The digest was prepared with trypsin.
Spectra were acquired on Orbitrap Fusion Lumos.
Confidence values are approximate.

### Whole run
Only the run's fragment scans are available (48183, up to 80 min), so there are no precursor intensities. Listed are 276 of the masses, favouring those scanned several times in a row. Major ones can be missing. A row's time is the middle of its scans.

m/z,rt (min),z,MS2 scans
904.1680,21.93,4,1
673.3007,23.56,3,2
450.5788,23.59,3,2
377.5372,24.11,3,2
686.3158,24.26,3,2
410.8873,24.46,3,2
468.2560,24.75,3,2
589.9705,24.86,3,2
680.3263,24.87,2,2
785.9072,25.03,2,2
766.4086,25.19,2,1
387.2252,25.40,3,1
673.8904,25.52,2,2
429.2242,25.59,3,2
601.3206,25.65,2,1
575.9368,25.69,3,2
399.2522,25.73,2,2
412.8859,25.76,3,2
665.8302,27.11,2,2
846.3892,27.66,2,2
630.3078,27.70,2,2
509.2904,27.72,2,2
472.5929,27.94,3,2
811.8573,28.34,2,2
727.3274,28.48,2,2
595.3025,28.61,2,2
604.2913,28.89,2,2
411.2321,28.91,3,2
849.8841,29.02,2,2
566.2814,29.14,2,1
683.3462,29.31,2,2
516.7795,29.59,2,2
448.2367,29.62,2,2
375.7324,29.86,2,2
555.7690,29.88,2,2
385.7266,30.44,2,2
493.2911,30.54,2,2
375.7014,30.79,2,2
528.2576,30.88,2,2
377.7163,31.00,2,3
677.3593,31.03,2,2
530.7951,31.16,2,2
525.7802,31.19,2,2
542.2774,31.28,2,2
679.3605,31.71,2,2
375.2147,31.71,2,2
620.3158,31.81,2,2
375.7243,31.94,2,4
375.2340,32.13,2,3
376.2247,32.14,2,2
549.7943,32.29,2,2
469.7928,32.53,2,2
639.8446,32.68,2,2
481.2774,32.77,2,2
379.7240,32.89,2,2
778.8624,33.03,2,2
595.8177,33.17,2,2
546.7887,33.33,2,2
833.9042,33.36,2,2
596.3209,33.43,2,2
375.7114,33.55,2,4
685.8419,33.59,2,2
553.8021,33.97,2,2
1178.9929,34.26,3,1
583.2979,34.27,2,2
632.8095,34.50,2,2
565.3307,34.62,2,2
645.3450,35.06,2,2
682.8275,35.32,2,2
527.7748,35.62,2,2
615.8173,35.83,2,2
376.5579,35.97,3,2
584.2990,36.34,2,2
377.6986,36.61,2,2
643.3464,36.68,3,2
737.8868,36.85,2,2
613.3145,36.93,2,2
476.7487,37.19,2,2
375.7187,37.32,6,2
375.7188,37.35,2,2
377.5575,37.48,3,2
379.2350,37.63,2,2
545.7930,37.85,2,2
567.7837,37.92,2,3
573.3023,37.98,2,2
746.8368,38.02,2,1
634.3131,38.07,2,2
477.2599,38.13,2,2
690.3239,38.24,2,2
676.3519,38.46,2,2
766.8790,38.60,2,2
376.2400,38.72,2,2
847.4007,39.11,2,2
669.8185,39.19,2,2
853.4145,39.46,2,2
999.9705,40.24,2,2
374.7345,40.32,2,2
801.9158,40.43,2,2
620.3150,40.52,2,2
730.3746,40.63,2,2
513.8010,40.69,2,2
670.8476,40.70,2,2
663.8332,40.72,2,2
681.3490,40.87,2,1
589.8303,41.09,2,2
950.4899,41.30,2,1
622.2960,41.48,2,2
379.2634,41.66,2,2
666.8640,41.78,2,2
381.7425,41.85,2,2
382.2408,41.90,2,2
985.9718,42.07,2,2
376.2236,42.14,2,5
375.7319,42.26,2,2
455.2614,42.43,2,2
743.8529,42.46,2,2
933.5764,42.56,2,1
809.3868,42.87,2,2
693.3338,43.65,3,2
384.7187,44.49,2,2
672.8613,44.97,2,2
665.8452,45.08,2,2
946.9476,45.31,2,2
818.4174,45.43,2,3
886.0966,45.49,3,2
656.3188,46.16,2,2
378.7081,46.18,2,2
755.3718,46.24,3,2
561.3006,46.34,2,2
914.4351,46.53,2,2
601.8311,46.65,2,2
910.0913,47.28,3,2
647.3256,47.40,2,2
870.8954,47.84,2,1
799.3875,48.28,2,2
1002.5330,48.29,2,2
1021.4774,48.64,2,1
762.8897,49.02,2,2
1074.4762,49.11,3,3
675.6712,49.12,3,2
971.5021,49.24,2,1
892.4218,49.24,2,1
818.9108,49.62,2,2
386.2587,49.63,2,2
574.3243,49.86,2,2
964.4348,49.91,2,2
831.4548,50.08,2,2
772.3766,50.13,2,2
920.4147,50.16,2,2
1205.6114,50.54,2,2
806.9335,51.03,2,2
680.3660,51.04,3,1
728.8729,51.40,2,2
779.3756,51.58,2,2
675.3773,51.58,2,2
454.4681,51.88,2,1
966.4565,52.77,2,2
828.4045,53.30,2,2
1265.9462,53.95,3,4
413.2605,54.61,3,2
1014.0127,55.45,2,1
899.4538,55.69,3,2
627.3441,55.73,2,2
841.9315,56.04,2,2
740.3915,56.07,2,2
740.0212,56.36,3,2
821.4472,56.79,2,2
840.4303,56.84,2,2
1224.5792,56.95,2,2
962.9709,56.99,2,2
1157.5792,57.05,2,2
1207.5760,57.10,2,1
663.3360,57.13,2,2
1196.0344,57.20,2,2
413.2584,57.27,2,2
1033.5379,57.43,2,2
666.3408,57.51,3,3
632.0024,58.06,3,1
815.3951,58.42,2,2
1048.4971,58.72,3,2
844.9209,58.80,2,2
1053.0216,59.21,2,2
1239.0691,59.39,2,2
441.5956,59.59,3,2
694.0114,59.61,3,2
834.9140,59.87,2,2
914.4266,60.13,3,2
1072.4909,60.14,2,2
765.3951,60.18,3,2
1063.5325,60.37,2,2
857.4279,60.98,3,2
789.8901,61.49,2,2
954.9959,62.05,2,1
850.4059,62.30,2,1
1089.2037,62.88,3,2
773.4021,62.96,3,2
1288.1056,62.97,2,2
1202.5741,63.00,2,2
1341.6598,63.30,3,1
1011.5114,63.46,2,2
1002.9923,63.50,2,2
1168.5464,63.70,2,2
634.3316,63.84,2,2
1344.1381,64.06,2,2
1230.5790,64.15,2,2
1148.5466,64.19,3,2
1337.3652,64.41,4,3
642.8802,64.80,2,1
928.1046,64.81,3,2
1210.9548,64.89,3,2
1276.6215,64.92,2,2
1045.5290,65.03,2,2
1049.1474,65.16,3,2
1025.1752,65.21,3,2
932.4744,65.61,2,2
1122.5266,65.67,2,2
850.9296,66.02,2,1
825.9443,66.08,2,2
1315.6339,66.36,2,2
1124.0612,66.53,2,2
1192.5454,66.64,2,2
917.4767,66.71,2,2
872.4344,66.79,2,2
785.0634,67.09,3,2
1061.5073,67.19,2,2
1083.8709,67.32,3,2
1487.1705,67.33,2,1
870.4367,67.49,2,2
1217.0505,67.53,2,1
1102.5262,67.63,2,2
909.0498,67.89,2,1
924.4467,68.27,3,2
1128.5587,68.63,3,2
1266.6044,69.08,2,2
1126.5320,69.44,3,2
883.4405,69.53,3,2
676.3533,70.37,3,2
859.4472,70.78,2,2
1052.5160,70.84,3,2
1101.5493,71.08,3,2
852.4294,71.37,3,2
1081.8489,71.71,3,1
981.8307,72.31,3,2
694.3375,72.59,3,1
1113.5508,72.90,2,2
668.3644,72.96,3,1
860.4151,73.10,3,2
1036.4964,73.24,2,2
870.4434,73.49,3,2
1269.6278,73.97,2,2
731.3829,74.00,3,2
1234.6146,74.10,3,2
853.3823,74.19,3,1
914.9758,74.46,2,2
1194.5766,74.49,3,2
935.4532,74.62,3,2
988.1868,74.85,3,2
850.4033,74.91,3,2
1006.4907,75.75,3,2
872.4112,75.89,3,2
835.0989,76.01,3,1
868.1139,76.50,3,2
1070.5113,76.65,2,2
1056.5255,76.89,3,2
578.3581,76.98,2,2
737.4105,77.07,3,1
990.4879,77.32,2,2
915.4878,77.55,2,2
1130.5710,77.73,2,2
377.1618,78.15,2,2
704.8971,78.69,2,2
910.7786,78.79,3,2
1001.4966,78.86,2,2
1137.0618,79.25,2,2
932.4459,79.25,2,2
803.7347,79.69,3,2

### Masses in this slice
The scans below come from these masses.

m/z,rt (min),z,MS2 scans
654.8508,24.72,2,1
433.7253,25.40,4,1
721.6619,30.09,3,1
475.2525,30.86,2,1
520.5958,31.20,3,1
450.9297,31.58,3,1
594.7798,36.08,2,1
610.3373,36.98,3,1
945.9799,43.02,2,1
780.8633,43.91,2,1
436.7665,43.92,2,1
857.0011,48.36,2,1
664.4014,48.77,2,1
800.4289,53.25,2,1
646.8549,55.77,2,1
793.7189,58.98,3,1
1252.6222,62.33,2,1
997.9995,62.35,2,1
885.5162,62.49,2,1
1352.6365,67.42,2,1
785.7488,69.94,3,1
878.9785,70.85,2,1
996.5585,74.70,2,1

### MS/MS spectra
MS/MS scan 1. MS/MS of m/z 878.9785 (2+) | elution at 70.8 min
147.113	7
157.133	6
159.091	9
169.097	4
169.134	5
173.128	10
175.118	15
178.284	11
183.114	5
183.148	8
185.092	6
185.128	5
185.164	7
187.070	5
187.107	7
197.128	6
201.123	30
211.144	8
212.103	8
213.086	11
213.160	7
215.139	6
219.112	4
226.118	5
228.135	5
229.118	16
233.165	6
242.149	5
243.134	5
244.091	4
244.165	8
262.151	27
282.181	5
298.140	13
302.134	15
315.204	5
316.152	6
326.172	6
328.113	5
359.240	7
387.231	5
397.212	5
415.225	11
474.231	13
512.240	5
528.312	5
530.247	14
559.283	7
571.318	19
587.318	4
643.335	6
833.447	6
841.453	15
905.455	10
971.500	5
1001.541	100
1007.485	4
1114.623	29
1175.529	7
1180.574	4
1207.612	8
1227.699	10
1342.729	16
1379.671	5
Peak labels:
  175.12 y1+
  262.15 y2+
  474.23 y4+
  587.32 y5+
  833.45 y7+
  1001.54 y9+
  1114.62 y10+
  1227.70 y11+
  1342.73 y12+
  229.12 b2+
  316.15 b3+
  415.23 b4+
  530.25 b5+
  643.34 b6+
  298.14 b3-H2O+
  397.21 b4-H2O+
  512.24 b5-H2O+
  201.12 a2+
  169.10 PA internal
  183.15 LP-CO internal
  185.09 PD-CO internal
  185.16 VI-CO internal
  187.11 SV internal
  211.14 LP internal
  213.09 PD internal
  213.16 VI internal
  219.11 AF internal
  282.18 LPA internal
  302.13 SVD internal
  326.17 IPD internal
Putative peptide: DISVDILPAFVIPDSR
Confidence: confident, 99%

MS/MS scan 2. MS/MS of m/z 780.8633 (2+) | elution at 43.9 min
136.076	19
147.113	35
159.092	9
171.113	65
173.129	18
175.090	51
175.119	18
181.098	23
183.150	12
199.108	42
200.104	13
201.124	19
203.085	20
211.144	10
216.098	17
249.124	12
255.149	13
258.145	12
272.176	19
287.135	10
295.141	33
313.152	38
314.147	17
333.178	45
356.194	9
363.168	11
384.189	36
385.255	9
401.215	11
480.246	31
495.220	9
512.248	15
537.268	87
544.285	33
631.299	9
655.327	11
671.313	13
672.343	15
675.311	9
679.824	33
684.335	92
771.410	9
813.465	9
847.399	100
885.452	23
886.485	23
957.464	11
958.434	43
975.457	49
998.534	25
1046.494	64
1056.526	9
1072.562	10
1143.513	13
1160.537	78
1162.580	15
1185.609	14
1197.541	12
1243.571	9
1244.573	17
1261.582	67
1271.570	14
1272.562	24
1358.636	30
Peak labels:
  147.11 y1+
  333.18 y3+
  480.25 y4+
  537.27 y5+
  684.34 y6+
  847.40 y7+
  975.46 y8+
  1046.49 y9+
  1160.54 y10+
  1261.58 y11+
  631.30 y11++
  1358.64 y12+
  679.82 y12++
  203.09 b2+
  258.15 y2-H2O+
  958.43 y8-NH3+
  1143.51 y10-NH3+
  1243.57 y11-H2O+
  671.31 y12-NH3++
  175.09 a2+
  171.11 PT-CO internal
  181.10 PT-H2O internal
  199.11 PT internal
  200.10 AQ internal
  216.10 TN internal
  287.14 TNA internal
  295.14 PTN-H2O internal
  313.15 PTN internal
  314.15 NAQ internal
  363.17 AQY internal
  384.19 APTN internal
  512.25 PTNAQ internal
  675.31 PTNAQY internal
  136.08 Imm-Y
Putative peptide: MAPTNAQYFGFGEK
Confidence: confident, 99%

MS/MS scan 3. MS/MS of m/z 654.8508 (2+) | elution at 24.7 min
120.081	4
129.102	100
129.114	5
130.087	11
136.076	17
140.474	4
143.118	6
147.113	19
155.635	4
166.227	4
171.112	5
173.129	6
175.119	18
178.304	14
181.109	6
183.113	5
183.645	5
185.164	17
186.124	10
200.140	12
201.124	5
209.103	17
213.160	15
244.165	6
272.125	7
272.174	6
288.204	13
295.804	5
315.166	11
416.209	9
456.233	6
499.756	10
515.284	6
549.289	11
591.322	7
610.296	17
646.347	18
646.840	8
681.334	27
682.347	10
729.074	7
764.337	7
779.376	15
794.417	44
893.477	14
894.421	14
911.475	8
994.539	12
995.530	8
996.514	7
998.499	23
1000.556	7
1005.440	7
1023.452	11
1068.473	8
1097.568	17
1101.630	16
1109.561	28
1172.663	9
Peak labels:
  175.12 y1+
  610.30 y6+
  681.33 y7+
  794.42 y8+
  893.48 y9+
  994.54 y10+
  1109.56 y11+
  200.14 b2+
  315.17 b3+
  416.21 b4+
  515.28 b5+
  183.11 b2-NH3+
  129.11 Imm-R
  136.08 Imm-Y
Putative peptide: AKN(deam)TVIATGGYGR
Confidence: confident, 99%

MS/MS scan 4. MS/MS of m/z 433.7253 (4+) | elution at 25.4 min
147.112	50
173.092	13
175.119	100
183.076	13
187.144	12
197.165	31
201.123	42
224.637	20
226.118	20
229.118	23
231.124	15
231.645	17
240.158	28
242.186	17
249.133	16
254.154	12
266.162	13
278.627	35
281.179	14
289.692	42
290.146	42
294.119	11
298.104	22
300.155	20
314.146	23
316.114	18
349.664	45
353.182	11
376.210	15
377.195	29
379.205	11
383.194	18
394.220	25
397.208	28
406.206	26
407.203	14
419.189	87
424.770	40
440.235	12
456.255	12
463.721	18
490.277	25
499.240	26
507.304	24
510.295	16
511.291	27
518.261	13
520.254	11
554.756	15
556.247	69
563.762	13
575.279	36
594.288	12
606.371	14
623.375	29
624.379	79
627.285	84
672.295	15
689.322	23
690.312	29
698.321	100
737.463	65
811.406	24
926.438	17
Peak labels:
  175.12 y1+
  290.15 y2+
  419.19 y3+
  556.25 y4+
  278.63 y4++
  627.29 y5+
  314.15 y5++
  698.32 y6+
  349.66 y6++
  811.41 y7+
  406.21 y7++
  926.44 y8+
  463.72 y8++
  499.24 y9++
  563.76 y10++
  266.16 b2+
  394.22 b3+
  507.30 b4+
  254.15 b4++
  606.37 b5+
  554.76 y10-H2O++
  249.13 b2-NH3+
  376.21 b3-H2O+
  377.20 b3-NH3+
  490.28 b4-NH3+
  201.12 VE-CO internal
  229.12 VE internal
  298.10 EAD-H2O internal
  300.16 VEA internal
  316.11 EAD internal
Putative peptide: KHQLVEADIAAHEDR
Confidence: confident, 99%

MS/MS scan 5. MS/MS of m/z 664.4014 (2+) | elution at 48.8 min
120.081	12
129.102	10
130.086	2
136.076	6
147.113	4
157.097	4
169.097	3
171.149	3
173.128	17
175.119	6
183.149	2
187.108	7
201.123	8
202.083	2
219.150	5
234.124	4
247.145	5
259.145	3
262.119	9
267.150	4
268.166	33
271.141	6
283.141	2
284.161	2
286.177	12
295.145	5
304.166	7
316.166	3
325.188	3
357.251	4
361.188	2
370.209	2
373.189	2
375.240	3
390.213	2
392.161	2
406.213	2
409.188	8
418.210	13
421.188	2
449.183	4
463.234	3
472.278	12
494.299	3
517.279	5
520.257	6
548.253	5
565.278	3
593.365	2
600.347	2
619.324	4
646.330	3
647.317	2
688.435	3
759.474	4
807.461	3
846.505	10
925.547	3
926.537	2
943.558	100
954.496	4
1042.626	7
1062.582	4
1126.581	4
Peak labels:
  175.12 y1+
  688.44 y6+
  759.47 y7+
  846.51 y8+
  943.56 y9+
  472.28 y9++
  1042.63 y10+
  187.11 b2+
  286.18 b3+
  925.55 y9-H2O+
  926.54 y9-NH3+
  169.10 b2-H2O+
  268.17 b3-H2O+
  173.13 SL-CO internal
  201.12 SL internal
  284.16 VPS internal
Putative peptide: VSVVPSASSLIIR
Confidence: confident, 99%

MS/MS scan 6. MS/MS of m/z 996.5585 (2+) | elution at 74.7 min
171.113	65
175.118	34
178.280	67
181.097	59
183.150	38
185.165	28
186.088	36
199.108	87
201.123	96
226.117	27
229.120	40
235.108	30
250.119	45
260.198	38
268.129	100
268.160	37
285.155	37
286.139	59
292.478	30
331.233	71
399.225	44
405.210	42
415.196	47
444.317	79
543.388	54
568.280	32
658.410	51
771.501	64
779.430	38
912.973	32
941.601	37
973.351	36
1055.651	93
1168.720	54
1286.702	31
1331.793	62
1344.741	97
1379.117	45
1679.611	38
Peak labels:
  260.20 y2+
  331.23 y3+
  444.32 y4+
  543.39 y5+
  658.41 y6+
  771.50 y7+
  941.60 y9+
  1055.65 y10+
  1168.72 y11+
  1331.79 y12+
  229.12 b2+
  201.12 a2+
  268.13 PTS-H2O internal
  285.16 LNG internal
  286.14 PTS internal
  399.23 LPTS internal
Putative peptide: DLPTSFYLNGLIDVLAIK
Confidence: confident, 99%

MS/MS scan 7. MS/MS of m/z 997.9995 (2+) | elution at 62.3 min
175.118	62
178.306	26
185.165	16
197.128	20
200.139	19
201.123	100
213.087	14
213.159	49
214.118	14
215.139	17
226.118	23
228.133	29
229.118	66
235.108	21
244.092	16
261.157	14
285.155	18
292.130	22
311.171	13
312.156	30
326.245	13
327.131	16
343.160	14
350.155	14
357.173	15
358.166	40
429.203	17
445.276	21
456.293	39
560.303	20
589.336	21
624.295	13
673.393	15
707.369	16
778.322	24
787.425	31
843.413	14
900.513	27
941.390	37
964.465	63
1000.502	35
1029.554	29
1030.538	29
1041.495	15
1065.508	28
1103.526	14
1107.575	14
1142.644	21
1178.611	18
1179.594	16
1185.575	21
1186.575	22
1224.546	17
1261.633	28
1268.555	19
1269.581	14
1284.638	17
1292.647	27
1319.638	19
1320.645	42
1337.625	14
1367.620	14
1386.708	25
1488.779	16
Peak labels: -
Putative peptide: no reliable match

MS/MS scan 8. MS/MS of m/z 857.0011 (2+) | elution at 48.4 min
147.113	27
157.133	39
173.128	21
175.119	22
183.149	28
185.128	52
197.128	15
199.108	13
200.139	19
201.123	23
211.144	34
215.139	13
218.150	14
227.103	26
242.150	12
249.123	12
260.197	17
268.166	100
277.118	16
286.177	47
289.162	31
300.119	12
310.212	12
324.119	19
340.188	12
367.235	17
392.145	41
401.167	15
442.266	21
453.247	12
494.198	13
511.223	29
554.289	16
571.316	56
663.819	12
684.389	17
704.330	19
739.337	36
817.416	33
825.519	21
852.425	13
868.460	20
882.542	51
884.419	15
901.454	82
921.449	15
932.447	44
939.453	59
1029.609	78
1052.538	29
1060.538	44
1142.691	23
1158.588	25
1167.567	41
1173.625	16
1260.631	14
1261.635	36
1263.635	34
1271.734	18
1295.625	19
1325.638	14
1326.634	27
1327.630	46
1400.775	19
Peak labels:
  147.11 y1+
  260.20 y2+
  825.52 y7+
  882.54 y8+
  1029.61 y9+
  1142.69 y10+
  1271.73 y11+
  1400.78 y12+
  185.13 b2+
  442.27 b4+
  684.39 b6+
  157.13 a2+
  453.25 PVQQ internal
Putative peptide: IAKEEIFGPVQQIIK
Confidence: confident, 99%

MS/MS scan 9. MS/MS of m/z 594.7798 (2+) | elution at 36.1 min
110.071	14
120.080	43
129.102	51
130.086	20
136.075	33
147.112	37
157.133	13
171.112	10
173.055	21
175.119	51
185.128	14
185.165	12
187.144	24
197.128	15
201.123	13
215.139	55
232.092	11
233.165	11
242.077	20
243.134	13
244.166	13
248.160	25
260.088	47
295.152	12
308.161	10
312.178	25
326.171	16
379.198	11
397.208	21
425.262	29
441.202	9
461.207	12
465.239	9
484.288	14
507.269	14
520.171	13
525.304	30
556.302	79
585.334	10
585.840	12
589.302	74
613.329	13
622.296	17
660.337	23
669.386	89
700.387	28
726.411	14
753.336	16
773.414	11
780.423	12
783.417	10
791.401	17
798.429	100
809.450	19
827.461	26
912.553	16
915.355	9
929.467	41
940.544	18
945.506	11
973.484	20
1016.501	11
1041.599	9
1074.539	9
Peak labels:
  175.12 y1+
  312.18 y2+
  425.26 y3+
  556.30 y4+
  669.39 y5+
  798.43 y6+
  929.47 y7+
  465.24 y7++
  1016.50 y8+
  173.06 b2+
  260.09 b3+
  520.17 b5+
  295.15 y2-NH3+
  780.42 y6-H2O+
  242.08 b3-H2O+
  232.09 a3+
  461.21 SMEI internal
  110.07 Imm-H
Putative peptide: DGSMEIMLHR
Confidence: confident, 99%

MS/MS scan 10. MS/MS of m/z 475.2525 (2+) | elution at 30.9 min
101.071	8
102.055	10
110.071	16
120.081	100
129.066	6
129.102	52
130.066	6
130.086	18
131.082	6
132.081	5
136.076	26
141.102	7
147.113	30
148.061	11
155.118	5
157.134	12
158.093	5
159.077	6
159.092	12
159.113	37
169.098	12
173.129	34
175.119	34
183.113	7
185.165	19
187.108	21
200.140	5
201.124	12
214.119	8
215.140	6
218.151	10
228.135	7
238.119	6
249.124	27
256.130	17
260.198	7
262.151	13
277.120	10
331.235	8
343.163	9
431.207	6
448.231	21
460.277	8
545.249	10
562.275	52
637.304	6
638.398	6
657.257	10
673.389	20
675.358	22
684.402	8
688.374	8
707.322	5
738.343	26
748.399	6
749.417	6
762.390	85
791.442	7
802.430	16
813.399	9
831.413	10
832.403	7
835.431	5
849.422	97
Peak labels:
  175.12 y1+
  262.15 y2+
  448.23 y3+
  562.28 y4+
  675.36 y5+
  762.39 y6+
  849.42 y7+
  187.11 b2+
  158.09 y1-NH3+
  431.21 y3-NH3+
  545.25 y4-NH3+
  831.41 y7-H2O+
  832.40 y7-NH3+
  169.10 b2-H2O+
  256.13 b3-H2O+
  159.11 a2+
  173.13 SL-CO internal
  183.11 SL-H2O internal
  200.14 LN-CO internal
  201.12 SL internal
  228.14 LN internal
  159.09 Imm-W
Putative peptide: VSSLNWSR via the M+1 peak
Confidence: confident, 99%

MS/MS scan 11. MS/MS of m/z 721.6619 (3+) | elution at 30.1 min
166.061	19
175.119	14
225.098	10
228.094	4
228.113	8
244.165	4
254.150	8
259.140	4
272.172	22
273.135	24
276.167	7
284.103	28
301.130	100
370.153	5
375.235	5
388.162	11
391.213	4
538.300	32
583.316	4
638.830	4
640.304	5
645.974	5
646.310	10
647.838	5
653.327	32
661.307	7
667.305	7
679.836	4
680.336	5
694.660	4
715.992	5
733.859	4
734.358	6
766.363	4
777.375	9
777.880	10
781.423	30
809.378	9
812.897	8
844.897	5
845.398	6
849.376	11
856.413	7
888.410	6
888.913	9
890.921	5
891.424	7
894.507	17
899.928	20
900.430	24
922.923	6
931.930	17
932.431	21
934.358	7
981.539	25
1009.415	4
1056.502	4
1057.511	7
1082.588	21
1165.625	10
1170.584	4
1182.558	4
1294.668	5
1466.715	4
Peak labels:
  175.12 y1+
  276.17 y2+
  375.24 y3+
  538.30 y4+
  653.33 y5+
  781.42 y6+
  391.21 y6++
  894.51 y7+
  981.54 y8+
  1082.59 y9+
  809.38 y14++
  844.90 y15++
  888.41 y16++
  931.93 y17++
  667.31 y18+++
  301.13 b2+
  388.16 b3+
  259.14 y2-NH3+
  922.92 y17-H2O++
  370.15 b3-H2O+
  273.14 a2+
  715.99 precursor-NH3+++
  225.10 HS internal
  845.40 y15++ isotope
  888.91 y16++ isotope
  932.43 y17++ isotope
Putative peptide: YHSSAAGDEM(diox)TSLKDYVTR
Confidence: leaning, 80%
Also possible: none of these - doubtful, 20%

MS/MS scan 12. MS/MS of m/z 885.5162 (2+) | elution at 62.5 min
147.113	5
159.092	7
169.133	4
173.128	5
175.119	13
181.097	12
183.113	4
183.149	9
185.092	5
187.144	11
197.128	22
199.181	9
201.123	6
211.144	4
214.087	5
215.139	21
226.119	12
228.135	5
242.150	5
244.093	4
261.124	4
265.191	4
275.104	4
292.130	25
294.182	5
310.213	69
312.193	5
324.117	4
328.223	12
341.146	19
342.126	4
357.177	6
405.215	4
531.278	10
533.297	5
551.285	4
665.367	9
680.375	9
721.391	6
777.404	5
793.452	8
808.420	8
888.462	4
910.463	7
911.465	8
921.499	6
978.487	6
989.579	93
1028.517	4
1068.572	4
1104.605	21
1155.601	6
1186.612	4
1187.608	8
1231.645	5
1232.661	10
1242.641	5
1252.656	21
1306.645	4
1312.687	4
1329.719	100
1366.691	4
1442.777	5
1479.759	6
Peak labels:
  175.12 y1+
  533.30 y5+
  680.38 y6+
  793.45 y7+
  989.58 y9+
  1104.61 y10+
  1232.66 y11+
  1329.72 y12+
  665.37 y12++
  215.14 b2+
  328.22 b3+
  1312.69 y12-NH3+
  197.13 b2-H2O+
  310.21 b3-H2O+
  187.14 a2+
  183.15 IP-CO internal
  211.14 IP internal
  226.12 PQ internal
  244.09 QD internal
  292.13 FSG internal
  341.15 PQD internal
  405.22 LFSG internal
Putative peptide: LTIIPQDPVLFSGTLR
Confidence: confident, 99%

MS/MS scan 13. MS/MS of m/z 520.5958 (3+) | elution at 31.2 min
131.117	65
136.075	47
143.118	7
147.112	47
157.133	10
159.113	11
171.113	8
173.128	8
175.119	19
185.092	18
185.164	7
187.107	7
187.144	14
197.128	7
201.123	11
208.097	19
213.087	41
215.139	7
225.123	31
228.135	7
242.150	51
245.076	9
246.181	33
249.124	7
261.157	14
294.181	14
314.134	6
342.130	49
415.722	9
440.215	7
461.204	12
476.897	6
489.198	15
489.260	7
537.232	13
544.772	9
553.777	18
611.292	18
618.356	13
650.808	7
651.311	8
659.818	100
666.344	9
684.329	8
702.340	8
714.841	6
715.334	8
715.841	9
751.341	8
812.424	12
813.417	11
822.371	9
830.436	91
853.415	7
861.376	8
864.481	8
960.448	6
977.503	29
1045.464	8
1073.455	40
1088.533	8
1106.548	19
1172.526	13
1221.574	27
Peak labels:
  147.11 y1+
  246.18 y2+
  618.36 y5+
  830.44 y7+
  415.72 y7++
  977.50 y8+
  489.26 y8++
  1106.55 y9+
  553.78 y9++
  1221.57 y10+
  611.29 y10++
  659.82 y11++
  440.22 y11+++
  242.15 b2+
  812.42 y7-H2O+
  813.42 y7-NH3+
  1088.53 y9-H2O+
  544.77 y9-H2O++
  650.81 y11-H2O++
  714.84 y12-H2O++
  715.33 y12-NH3++
  225.12 b2-NH3+
  185.09 PD-CO internal
  213.09 PD internal
  245.08 DE internal
  342.13 PDE internal
  489.20 PDEF internal
  684.33 PDRSEV internal
  651.31 y11-H2O++ isotope
  715.84 y12-NH3++ isotope
Putative peptide: LQPDEFPDRSEVK
Confidence: confident, 99%

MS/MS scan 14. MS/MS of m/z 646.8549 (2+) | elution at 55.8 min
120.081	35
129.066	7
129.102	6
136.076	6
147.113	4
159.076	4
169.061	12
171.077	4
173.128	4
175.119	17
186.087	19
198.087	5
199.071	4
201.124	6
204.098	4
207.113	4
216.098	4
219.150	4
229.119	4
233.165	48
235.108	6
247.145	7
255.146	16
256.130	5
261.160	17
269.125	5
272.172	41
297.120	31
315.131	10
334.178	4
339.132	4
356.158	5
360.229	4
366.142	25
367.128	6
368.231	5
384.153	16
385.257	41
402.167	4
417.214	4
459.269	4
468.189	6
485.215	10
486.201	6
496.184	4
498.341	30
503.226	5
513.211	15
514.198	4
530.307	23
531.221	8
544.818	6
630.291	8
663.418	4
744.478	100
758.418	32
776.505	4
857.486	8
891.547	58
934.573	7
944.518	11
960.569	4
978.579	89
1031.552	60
Peak labels:
  175.12 y1+
  272.17 y2+
  385.26 y3+
  498.34 y4+
  744.48 y6+
  891.55 y7+
  978.58 y8+
  315.13 b3+
  402.17 b4+
  255.15 y2-NH3+
  368.23 y3-NH3+
  960.57 y8-H2O+
  544.82 y9-H2O++
  169.06 b2-H2O+
  297.12 b3-H2O+
  384.15 b4-H2O+
  531.22 b5-H2O+
  630.29 b6-H2O+
  159.08 a2+
  186.09 GQ internal
  198.09 QS-H2O internal
  207.11 SF-CO internal
  216.10 QS internal
  219.15 FV-CO internal
  233.17 FI-CO internal
  235.11 SF internal
  247.15 FV internal
  261.16 FI internal
  334.18 SFV internal
  360.23 VFI internal
  120.08 Imm-F
Putative peptide: EGQSFVFILPR
Confidence: confident, 99%

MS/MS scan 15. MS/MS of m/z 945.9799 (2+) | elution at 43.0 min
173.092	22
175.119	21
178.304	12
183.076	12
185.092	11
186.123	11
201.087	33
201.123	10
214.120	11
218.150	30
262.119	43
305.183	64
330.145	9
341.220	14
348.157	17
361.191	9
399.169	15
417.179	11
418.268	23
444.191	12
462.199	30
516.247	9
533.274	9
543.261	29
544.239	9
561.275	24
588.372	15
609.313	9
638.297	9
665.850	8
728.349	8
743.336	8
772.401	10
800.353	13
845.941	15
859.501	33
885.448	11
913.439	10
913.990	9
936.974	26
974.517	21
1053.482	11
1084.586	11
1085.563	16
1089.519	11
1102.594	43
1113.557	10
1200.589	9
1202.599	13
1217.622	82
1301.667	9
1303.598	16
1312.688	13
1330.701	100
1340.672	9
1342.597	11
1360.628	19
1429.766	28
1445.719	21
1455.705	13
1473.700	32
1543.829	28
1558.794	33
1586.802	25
Peak labels:
  218.15 y2+
  305.18 y3+
  418.27 y4+
  588.37 y6+
  859.50 y8+
  974.52 y9+
  1102.59 y10+
  1217.62 y11+
  609.31 y11++
  1330.70 y12+
  665.85 y12++
  1429.77 y13+
  1543.83 y14+
  772.40 y14++
  845.94 y15++
  201.09 b2+
  348.16 b3+
  462.20 b4+
  561.28 b5+
  1303.60 b11+
  1360.63 b12+
  1473.70 b13+
  1586.80 b14+
  201.12 y2-NH3+
  1084.59 y10-H2O+
  1085.56 y10-NH3+
  1200.59 y11-NH3+
  1312.69 y12-H2O+
  183.08 b2-H2O+
  330.15 b3-H2O+
  444.19 b4-H2O+
  543.26 b5-H2O+
  544.24 b5-NH3+
  1342.60 b12-H2O+
  1455.71 b13-H2O+
  728.35 b13-H2O++
  173.09 a2+
  533.27 a5+
  1558.79 a14+
  936.97 precursor-H2O++
  186.12 NV-CO internal
  214.12 NV internal
  262.12 FN internal
  361.19 FNV internal
Putative peptide: EAFNVIDQDRDGIISAK
Confidence: confident, 99%

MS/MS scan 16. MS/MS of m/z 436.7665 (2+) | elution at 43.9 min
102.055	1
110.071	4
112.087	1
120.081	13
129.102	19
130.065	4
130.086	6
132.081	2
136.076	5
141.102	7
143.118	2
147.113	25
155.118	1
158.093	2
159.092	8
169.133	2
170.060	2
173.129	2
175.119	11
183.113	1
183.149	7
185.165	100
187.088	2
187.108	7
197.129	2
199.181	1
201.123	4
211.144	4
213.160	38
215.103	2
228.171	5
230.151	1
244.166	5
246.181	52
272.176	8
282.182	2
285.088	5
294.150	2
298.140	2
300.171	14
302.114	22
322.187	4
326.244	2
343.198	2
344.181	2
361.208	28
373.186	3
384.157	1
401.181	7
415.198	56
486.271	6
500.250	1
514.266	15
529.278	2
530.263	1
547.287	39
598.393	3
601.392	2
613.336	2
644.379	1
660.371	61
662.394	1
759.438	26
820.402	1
Peak labels:
  147.11 y1+
  246.18 y2+
  361.21 y3+
  547.29 y4+
  660.37 y5+
  759.44 y6+
  213.16 b2+
  326.24 b3+
  129.10 y1-H2O+
  130.09 y1-NH3+
  228.17 y2-H2O+
  343.20 y3-H2O+
  344.18 y3-NH3+
  529.28 y4-H2O+
  530.26 y4-NH3+
  185.17 a2+
  187.11 N(deam)V-CO internal
  215.10 N(deam)V internal
  272.18 IW-CO internal
  300.17 IW internal
  302.11 WN(deam) internal
  401.18 WN(deam)V internal
  415.20 IWN(deam) internal
  514.27 VIWN(deam) internal
  159.09 Imm-W
Putative peptide: LVIWN(deam)VK
Confidence: confident, 99%

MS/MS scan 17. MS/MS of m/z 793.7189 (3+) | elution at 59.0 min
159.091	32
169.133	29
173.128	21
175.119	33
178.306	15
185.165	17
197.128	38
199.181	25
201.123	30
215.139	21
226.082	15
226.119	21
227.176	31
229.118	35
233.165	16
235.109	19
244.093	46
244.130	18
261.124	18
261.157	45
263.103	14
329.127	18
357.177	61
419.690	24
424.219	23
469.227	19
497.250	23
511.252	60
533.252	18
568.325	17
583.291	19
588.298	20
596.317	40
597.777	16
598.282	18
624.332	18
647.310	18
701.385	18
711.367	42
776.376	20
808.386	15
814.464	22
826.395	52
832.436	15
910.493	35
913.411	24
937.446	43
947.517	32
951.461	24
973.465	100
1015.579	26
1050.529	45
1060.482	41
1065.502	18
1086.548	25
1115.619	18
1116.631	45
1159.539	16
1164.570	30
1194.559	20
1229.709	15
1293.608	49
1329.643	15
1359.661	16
Peak labels:
  261.16 y2+
  424.22 y3+
  511.25 y4+
  624.33 y5+
  711.37 y6+
  826.40 y7+
  973.47 y8+
  1086.55 y9+
  1329.64 y11+
  197.13 b2+
  596.32 b5+
  808.39 b7+
  937.45 b8+
  469.23 b8++
  1050.53 b9+
  1164.57 b10+
  1293.61 b11+
  647.31 b11++
  244.13 y2-NH3+
  169.13 a2+
  568.33 a5+
  173.13 SI-CO internal
  201.12 SI internal
  226.08 NE-H2O internal
  235.11 FD-CO internal
  244.09 NE internal
  263.10 FD internal
  357.18 EIN internal
  497.25 PVYH internal
Putative peptide: VPVYHPDEINEIFDSISYNK
Confidence: confident, 99%

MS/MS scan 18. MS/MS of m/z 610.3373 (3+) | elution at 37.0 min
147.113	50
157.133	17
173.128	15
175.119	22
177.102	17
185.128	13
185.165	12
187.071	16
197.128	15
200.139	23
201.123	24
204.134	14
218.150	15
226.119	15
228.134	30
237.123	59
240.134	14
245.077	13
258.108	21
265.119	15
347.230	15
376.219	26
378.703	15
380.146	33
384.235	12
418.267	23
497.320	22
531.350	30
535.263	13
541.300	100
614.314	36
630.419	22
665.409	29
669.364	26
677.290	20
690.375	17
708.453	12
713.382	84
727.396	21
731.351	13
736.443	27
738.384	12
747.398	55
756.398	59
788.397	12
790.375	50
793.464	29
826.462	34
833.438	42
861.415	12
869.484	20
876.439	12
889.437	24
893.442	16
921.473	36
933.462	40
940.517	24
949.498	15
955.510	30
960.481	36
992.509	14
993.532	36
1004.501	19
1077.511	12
Peak labels:
  147.11 y1+
  347.23 y3+
  418.27 y4+
  531.35 y5+
  630.42 y6+
  949.50 y9+
  228.13 b2+
  384.24 b3+
  497.32 b4+
  665.41 b6+
  736.44 b7+
  793.46 b8+
  201.12 y4-NH3++
  833.44 b17-NH3++
  200.14 a2+
  708.45 a7+
  240.13 PAA internal
Putative peptide: LNRLPAAGSGDM(ox)VLATVK
Confidence: confident, 99%

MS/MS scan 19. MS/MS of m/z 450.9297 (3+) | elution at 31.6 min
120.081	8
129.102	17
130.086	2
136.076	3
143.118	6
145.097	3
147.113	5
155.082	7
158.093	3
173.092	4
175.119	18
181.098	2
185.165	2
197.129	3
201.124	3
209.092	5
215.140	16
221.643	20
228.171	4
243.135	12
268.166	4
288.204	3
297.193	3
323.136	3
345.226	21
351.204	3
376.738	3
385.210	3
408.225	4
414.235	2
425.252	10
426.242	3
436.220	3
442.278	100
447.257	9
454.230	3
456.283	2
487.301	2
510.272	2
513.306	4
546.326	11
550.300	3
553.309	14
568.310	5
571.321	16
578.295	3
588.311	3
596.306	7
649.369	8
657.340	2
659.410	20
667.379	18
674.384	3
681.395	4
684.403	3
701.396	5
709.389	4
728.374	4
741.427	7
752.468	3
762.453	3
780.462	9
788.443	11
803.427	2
Peak labels: -
Putative peptide: none found

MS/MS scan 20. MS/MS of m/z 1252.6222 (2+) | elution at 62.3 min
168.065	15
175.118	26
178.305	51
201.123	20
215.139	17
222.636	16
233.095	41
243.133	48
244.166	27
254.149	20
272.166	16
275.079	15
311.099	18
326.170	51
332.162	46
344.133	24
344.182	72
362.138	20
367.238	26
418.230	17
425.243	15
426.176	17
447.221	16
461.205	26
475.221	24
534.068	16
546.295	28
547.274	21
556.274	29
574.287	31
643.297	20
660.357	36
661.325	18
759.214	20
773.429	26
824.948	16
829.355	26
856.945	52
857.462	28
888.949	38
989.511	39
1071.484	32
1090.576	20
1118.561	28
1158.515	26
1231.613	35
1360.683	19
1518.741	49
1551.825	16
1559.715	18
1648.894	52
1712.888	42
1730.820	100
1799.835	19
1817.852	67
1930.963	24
Peak labels:
  244.17 y2+
  1118.56 y10+
  1360.68 y12+
  1518.74 y14+
  1730.82 y16+
  1817.85 y17+
  1930.96 y18+
  243.13 b2+
  344.18 b3+
  475.22 b4+
  574.29 b5+
  1799.84 y17-H2O+
  326.17 b3-H2O+
  556.27 b5-H2O+
  215.14 a2+
  546.30 a5+
  332.16 TMV internal
  362.14 ETM internal
  461.21 ETMV internal
Putative peptide: LETMVISPDGTELDSEIIETSPK
Confidence: fairly confident, 90%

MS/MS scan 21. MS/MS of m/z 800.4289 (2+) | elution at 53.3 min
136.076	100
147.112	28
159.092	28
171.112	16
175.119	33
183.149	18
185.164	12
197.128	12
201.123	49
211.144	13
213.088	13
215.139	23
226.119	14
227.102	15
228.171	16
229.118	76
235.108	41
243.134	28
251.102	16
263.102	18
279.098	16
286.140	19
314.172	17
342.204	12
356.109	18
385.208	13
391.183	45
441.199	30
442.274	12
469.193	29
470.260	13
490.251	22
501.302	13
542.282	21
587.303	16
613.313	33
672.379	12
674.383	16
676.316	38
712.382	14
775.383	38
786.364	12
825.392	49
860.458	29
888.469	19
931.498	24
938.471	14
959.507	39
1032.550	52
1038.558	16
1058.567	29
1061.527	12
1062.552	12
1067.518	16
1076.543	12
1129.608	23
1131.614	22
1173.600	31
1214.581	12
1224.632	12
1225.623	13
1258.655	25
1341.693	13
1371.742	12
Peak labels:
  391.18 y3+
  490.25 y4+
  676.32 y6+
  775.38 y7+
  888.47 y8+
  959.51 y9+
  1058.57 y10+
  1129.61 y11+
  1258.66 y12+
  1371.74 y13+
  229.12 b2+
  342.20 b3+
  542.28 b5+
  712.38 b7+
  201.12 a2+
  286.14 VGE internal
  314.17 IEA internal
  385.21 VGEV internal
Putative peptide: VEIEAVAIVGEVKDE
Confidence: confident, 99%

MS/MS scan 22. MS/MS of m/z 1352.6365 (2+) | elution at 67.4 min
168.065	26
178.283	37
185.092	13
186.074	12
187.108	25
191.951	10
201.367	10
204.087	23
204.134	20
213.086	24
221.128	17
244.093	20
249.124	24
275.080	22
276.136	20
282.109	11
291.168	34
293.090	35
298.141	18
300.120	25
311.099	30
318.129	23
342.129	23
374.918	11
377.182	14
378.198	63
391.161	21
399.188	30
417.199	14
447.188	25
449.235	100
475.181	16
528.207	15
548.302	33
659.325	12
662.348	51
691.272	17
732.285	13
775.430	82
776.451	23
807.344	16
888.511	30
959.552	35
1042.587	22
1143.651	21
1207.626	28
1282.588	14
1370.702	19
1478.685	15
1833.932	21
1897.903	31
Peak labels:
  204.13 y2+
  291.17 y3+
  378.20 y4+
  449.24 y5+
  187.11 b2+
  298.14 b3-H2O+
  391.16 FQD internal
Putative peptide: VSEVFQDPDHWHSM(ox)AIMNIASSGK via the M+2 peak
Confidence: tentative, 40%
Also possible: VSEVFQDPDHWHSMAIM(ox)NIASSGK via the M+2 peak - doubtful, 25%; none of these - doubtful, 35%
The peaks do not settle the modification site.

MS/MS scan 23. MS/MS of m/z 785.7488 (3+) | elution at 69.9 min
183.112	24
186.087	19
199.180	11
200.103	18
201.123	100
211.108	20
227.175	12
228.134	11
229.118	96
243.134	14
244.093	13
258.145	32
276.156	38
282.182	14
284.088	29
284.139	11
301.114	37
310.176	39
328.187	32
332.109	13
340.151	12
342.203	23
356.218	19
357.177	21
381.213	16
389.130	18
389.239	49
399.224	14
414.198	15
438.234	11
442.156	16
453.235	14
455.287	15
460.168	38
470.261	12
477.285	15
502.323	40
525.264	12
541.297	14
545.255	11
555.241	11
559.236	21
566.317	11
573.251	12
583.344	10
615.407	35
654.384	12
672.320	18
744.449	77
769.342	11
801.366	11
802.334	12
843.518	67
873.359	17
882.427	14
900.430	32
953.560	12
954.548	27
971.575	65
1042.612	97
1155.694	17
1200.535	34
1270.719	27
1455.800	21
Peak labels:
  276.16 y2+
  389.24 y3+
  502.32 y4+
  615.41 y5+
  744.45 y6+
  843.52 y7+
  971.58 y8+
  1042.61 y9+
  1155.69 y10+
  1270.72 y11+
  1455.80 y13+
  229.12 b2+
  328.19 b3+
  399.22 b4+
  672.32 b7+
  900.43 b9+
  1200.54 b12+
  258.15 y2-H2O+
  953.56 y8-H2O+
  954.55 y8-NH3+
  477.29 y8-H2O++
  211.11 b2-H2O+
  310.18 b3-H2O+
  381.21 b4-H2O+
  438.23 b5-H2O+
  525.26 b6-H2O+
  769.34 b8-H2O+
  882.43 b9-H2O+
  201.12 a2+
  186.09 GQ internal
  199.18 LL-CO internal
  200.10 AQ internal
  227.18 LL internal
  228.13 QV internal
  243.13 EL internal
  244.09 QD internal
  301.11 GQD internal
  332.11 SQ(deam)D internal
  342.20 VEL internal
  356.22 ELL internal
  357.18 QDL internal
  389.13 GSQ(deam)D internal
  414.20 DIGQ internal
  455.29 VELL internal
  470.26 QVEL internal
Putative peptide: EVVAGSQ(deam)DIGQDLAQVELLIEK
Confidence: confident, 98%

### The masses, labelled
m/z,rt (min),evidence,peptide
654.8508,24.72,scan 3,AKN(deam)TVIATGGYGR
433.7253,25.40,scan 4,KHQLVEADIAAHEDR
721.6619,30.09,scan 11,YHSSAAGDEM(diox)TSLKDYVTR (uncertain)
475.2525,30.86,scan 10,VSSLNWSR via the M+1 peak
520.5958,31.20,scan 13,LQPDEFPDRSEVK
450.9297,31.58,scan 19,no label
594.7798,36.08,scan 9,DGSMEIMLHR
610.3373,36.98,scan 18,LNRLPAAGSGDM(ox)VLATVK
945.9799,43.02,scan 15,EAFNVIDQDRDGIISAK
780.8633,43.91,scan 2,MAPTNAQYFGFGEK
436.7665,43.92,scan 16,LVIWN(deam)VK
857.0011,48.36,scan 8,IAKEEIFGPVQQIIK
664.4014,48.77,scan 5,VSVVPSASSLIIR
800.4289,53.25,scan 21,VEIEAVAIVGEVKDE
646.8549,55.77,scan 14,EGQSFVFILPR
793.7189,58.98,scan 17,VPVYHPDEINEIFDSISYNK
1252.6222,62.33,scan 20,LETMVISPDGTELDSEIIETSPK
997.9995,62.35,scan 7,no label
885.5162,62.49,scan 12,LTIIPQDPVLFSGTLR
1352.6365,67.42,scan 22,VSEVFQDPDHWHSM(ox)AIMNIASSGK via the M+2 peak (only a guess)
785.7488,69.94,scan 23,EVVAGSQ(deam)DIGQDLAQVELLIEK
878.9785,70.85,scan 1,DISVDILPAFVIPDSR
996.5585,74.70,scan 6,DLPTSFYLNGLIDVLAIK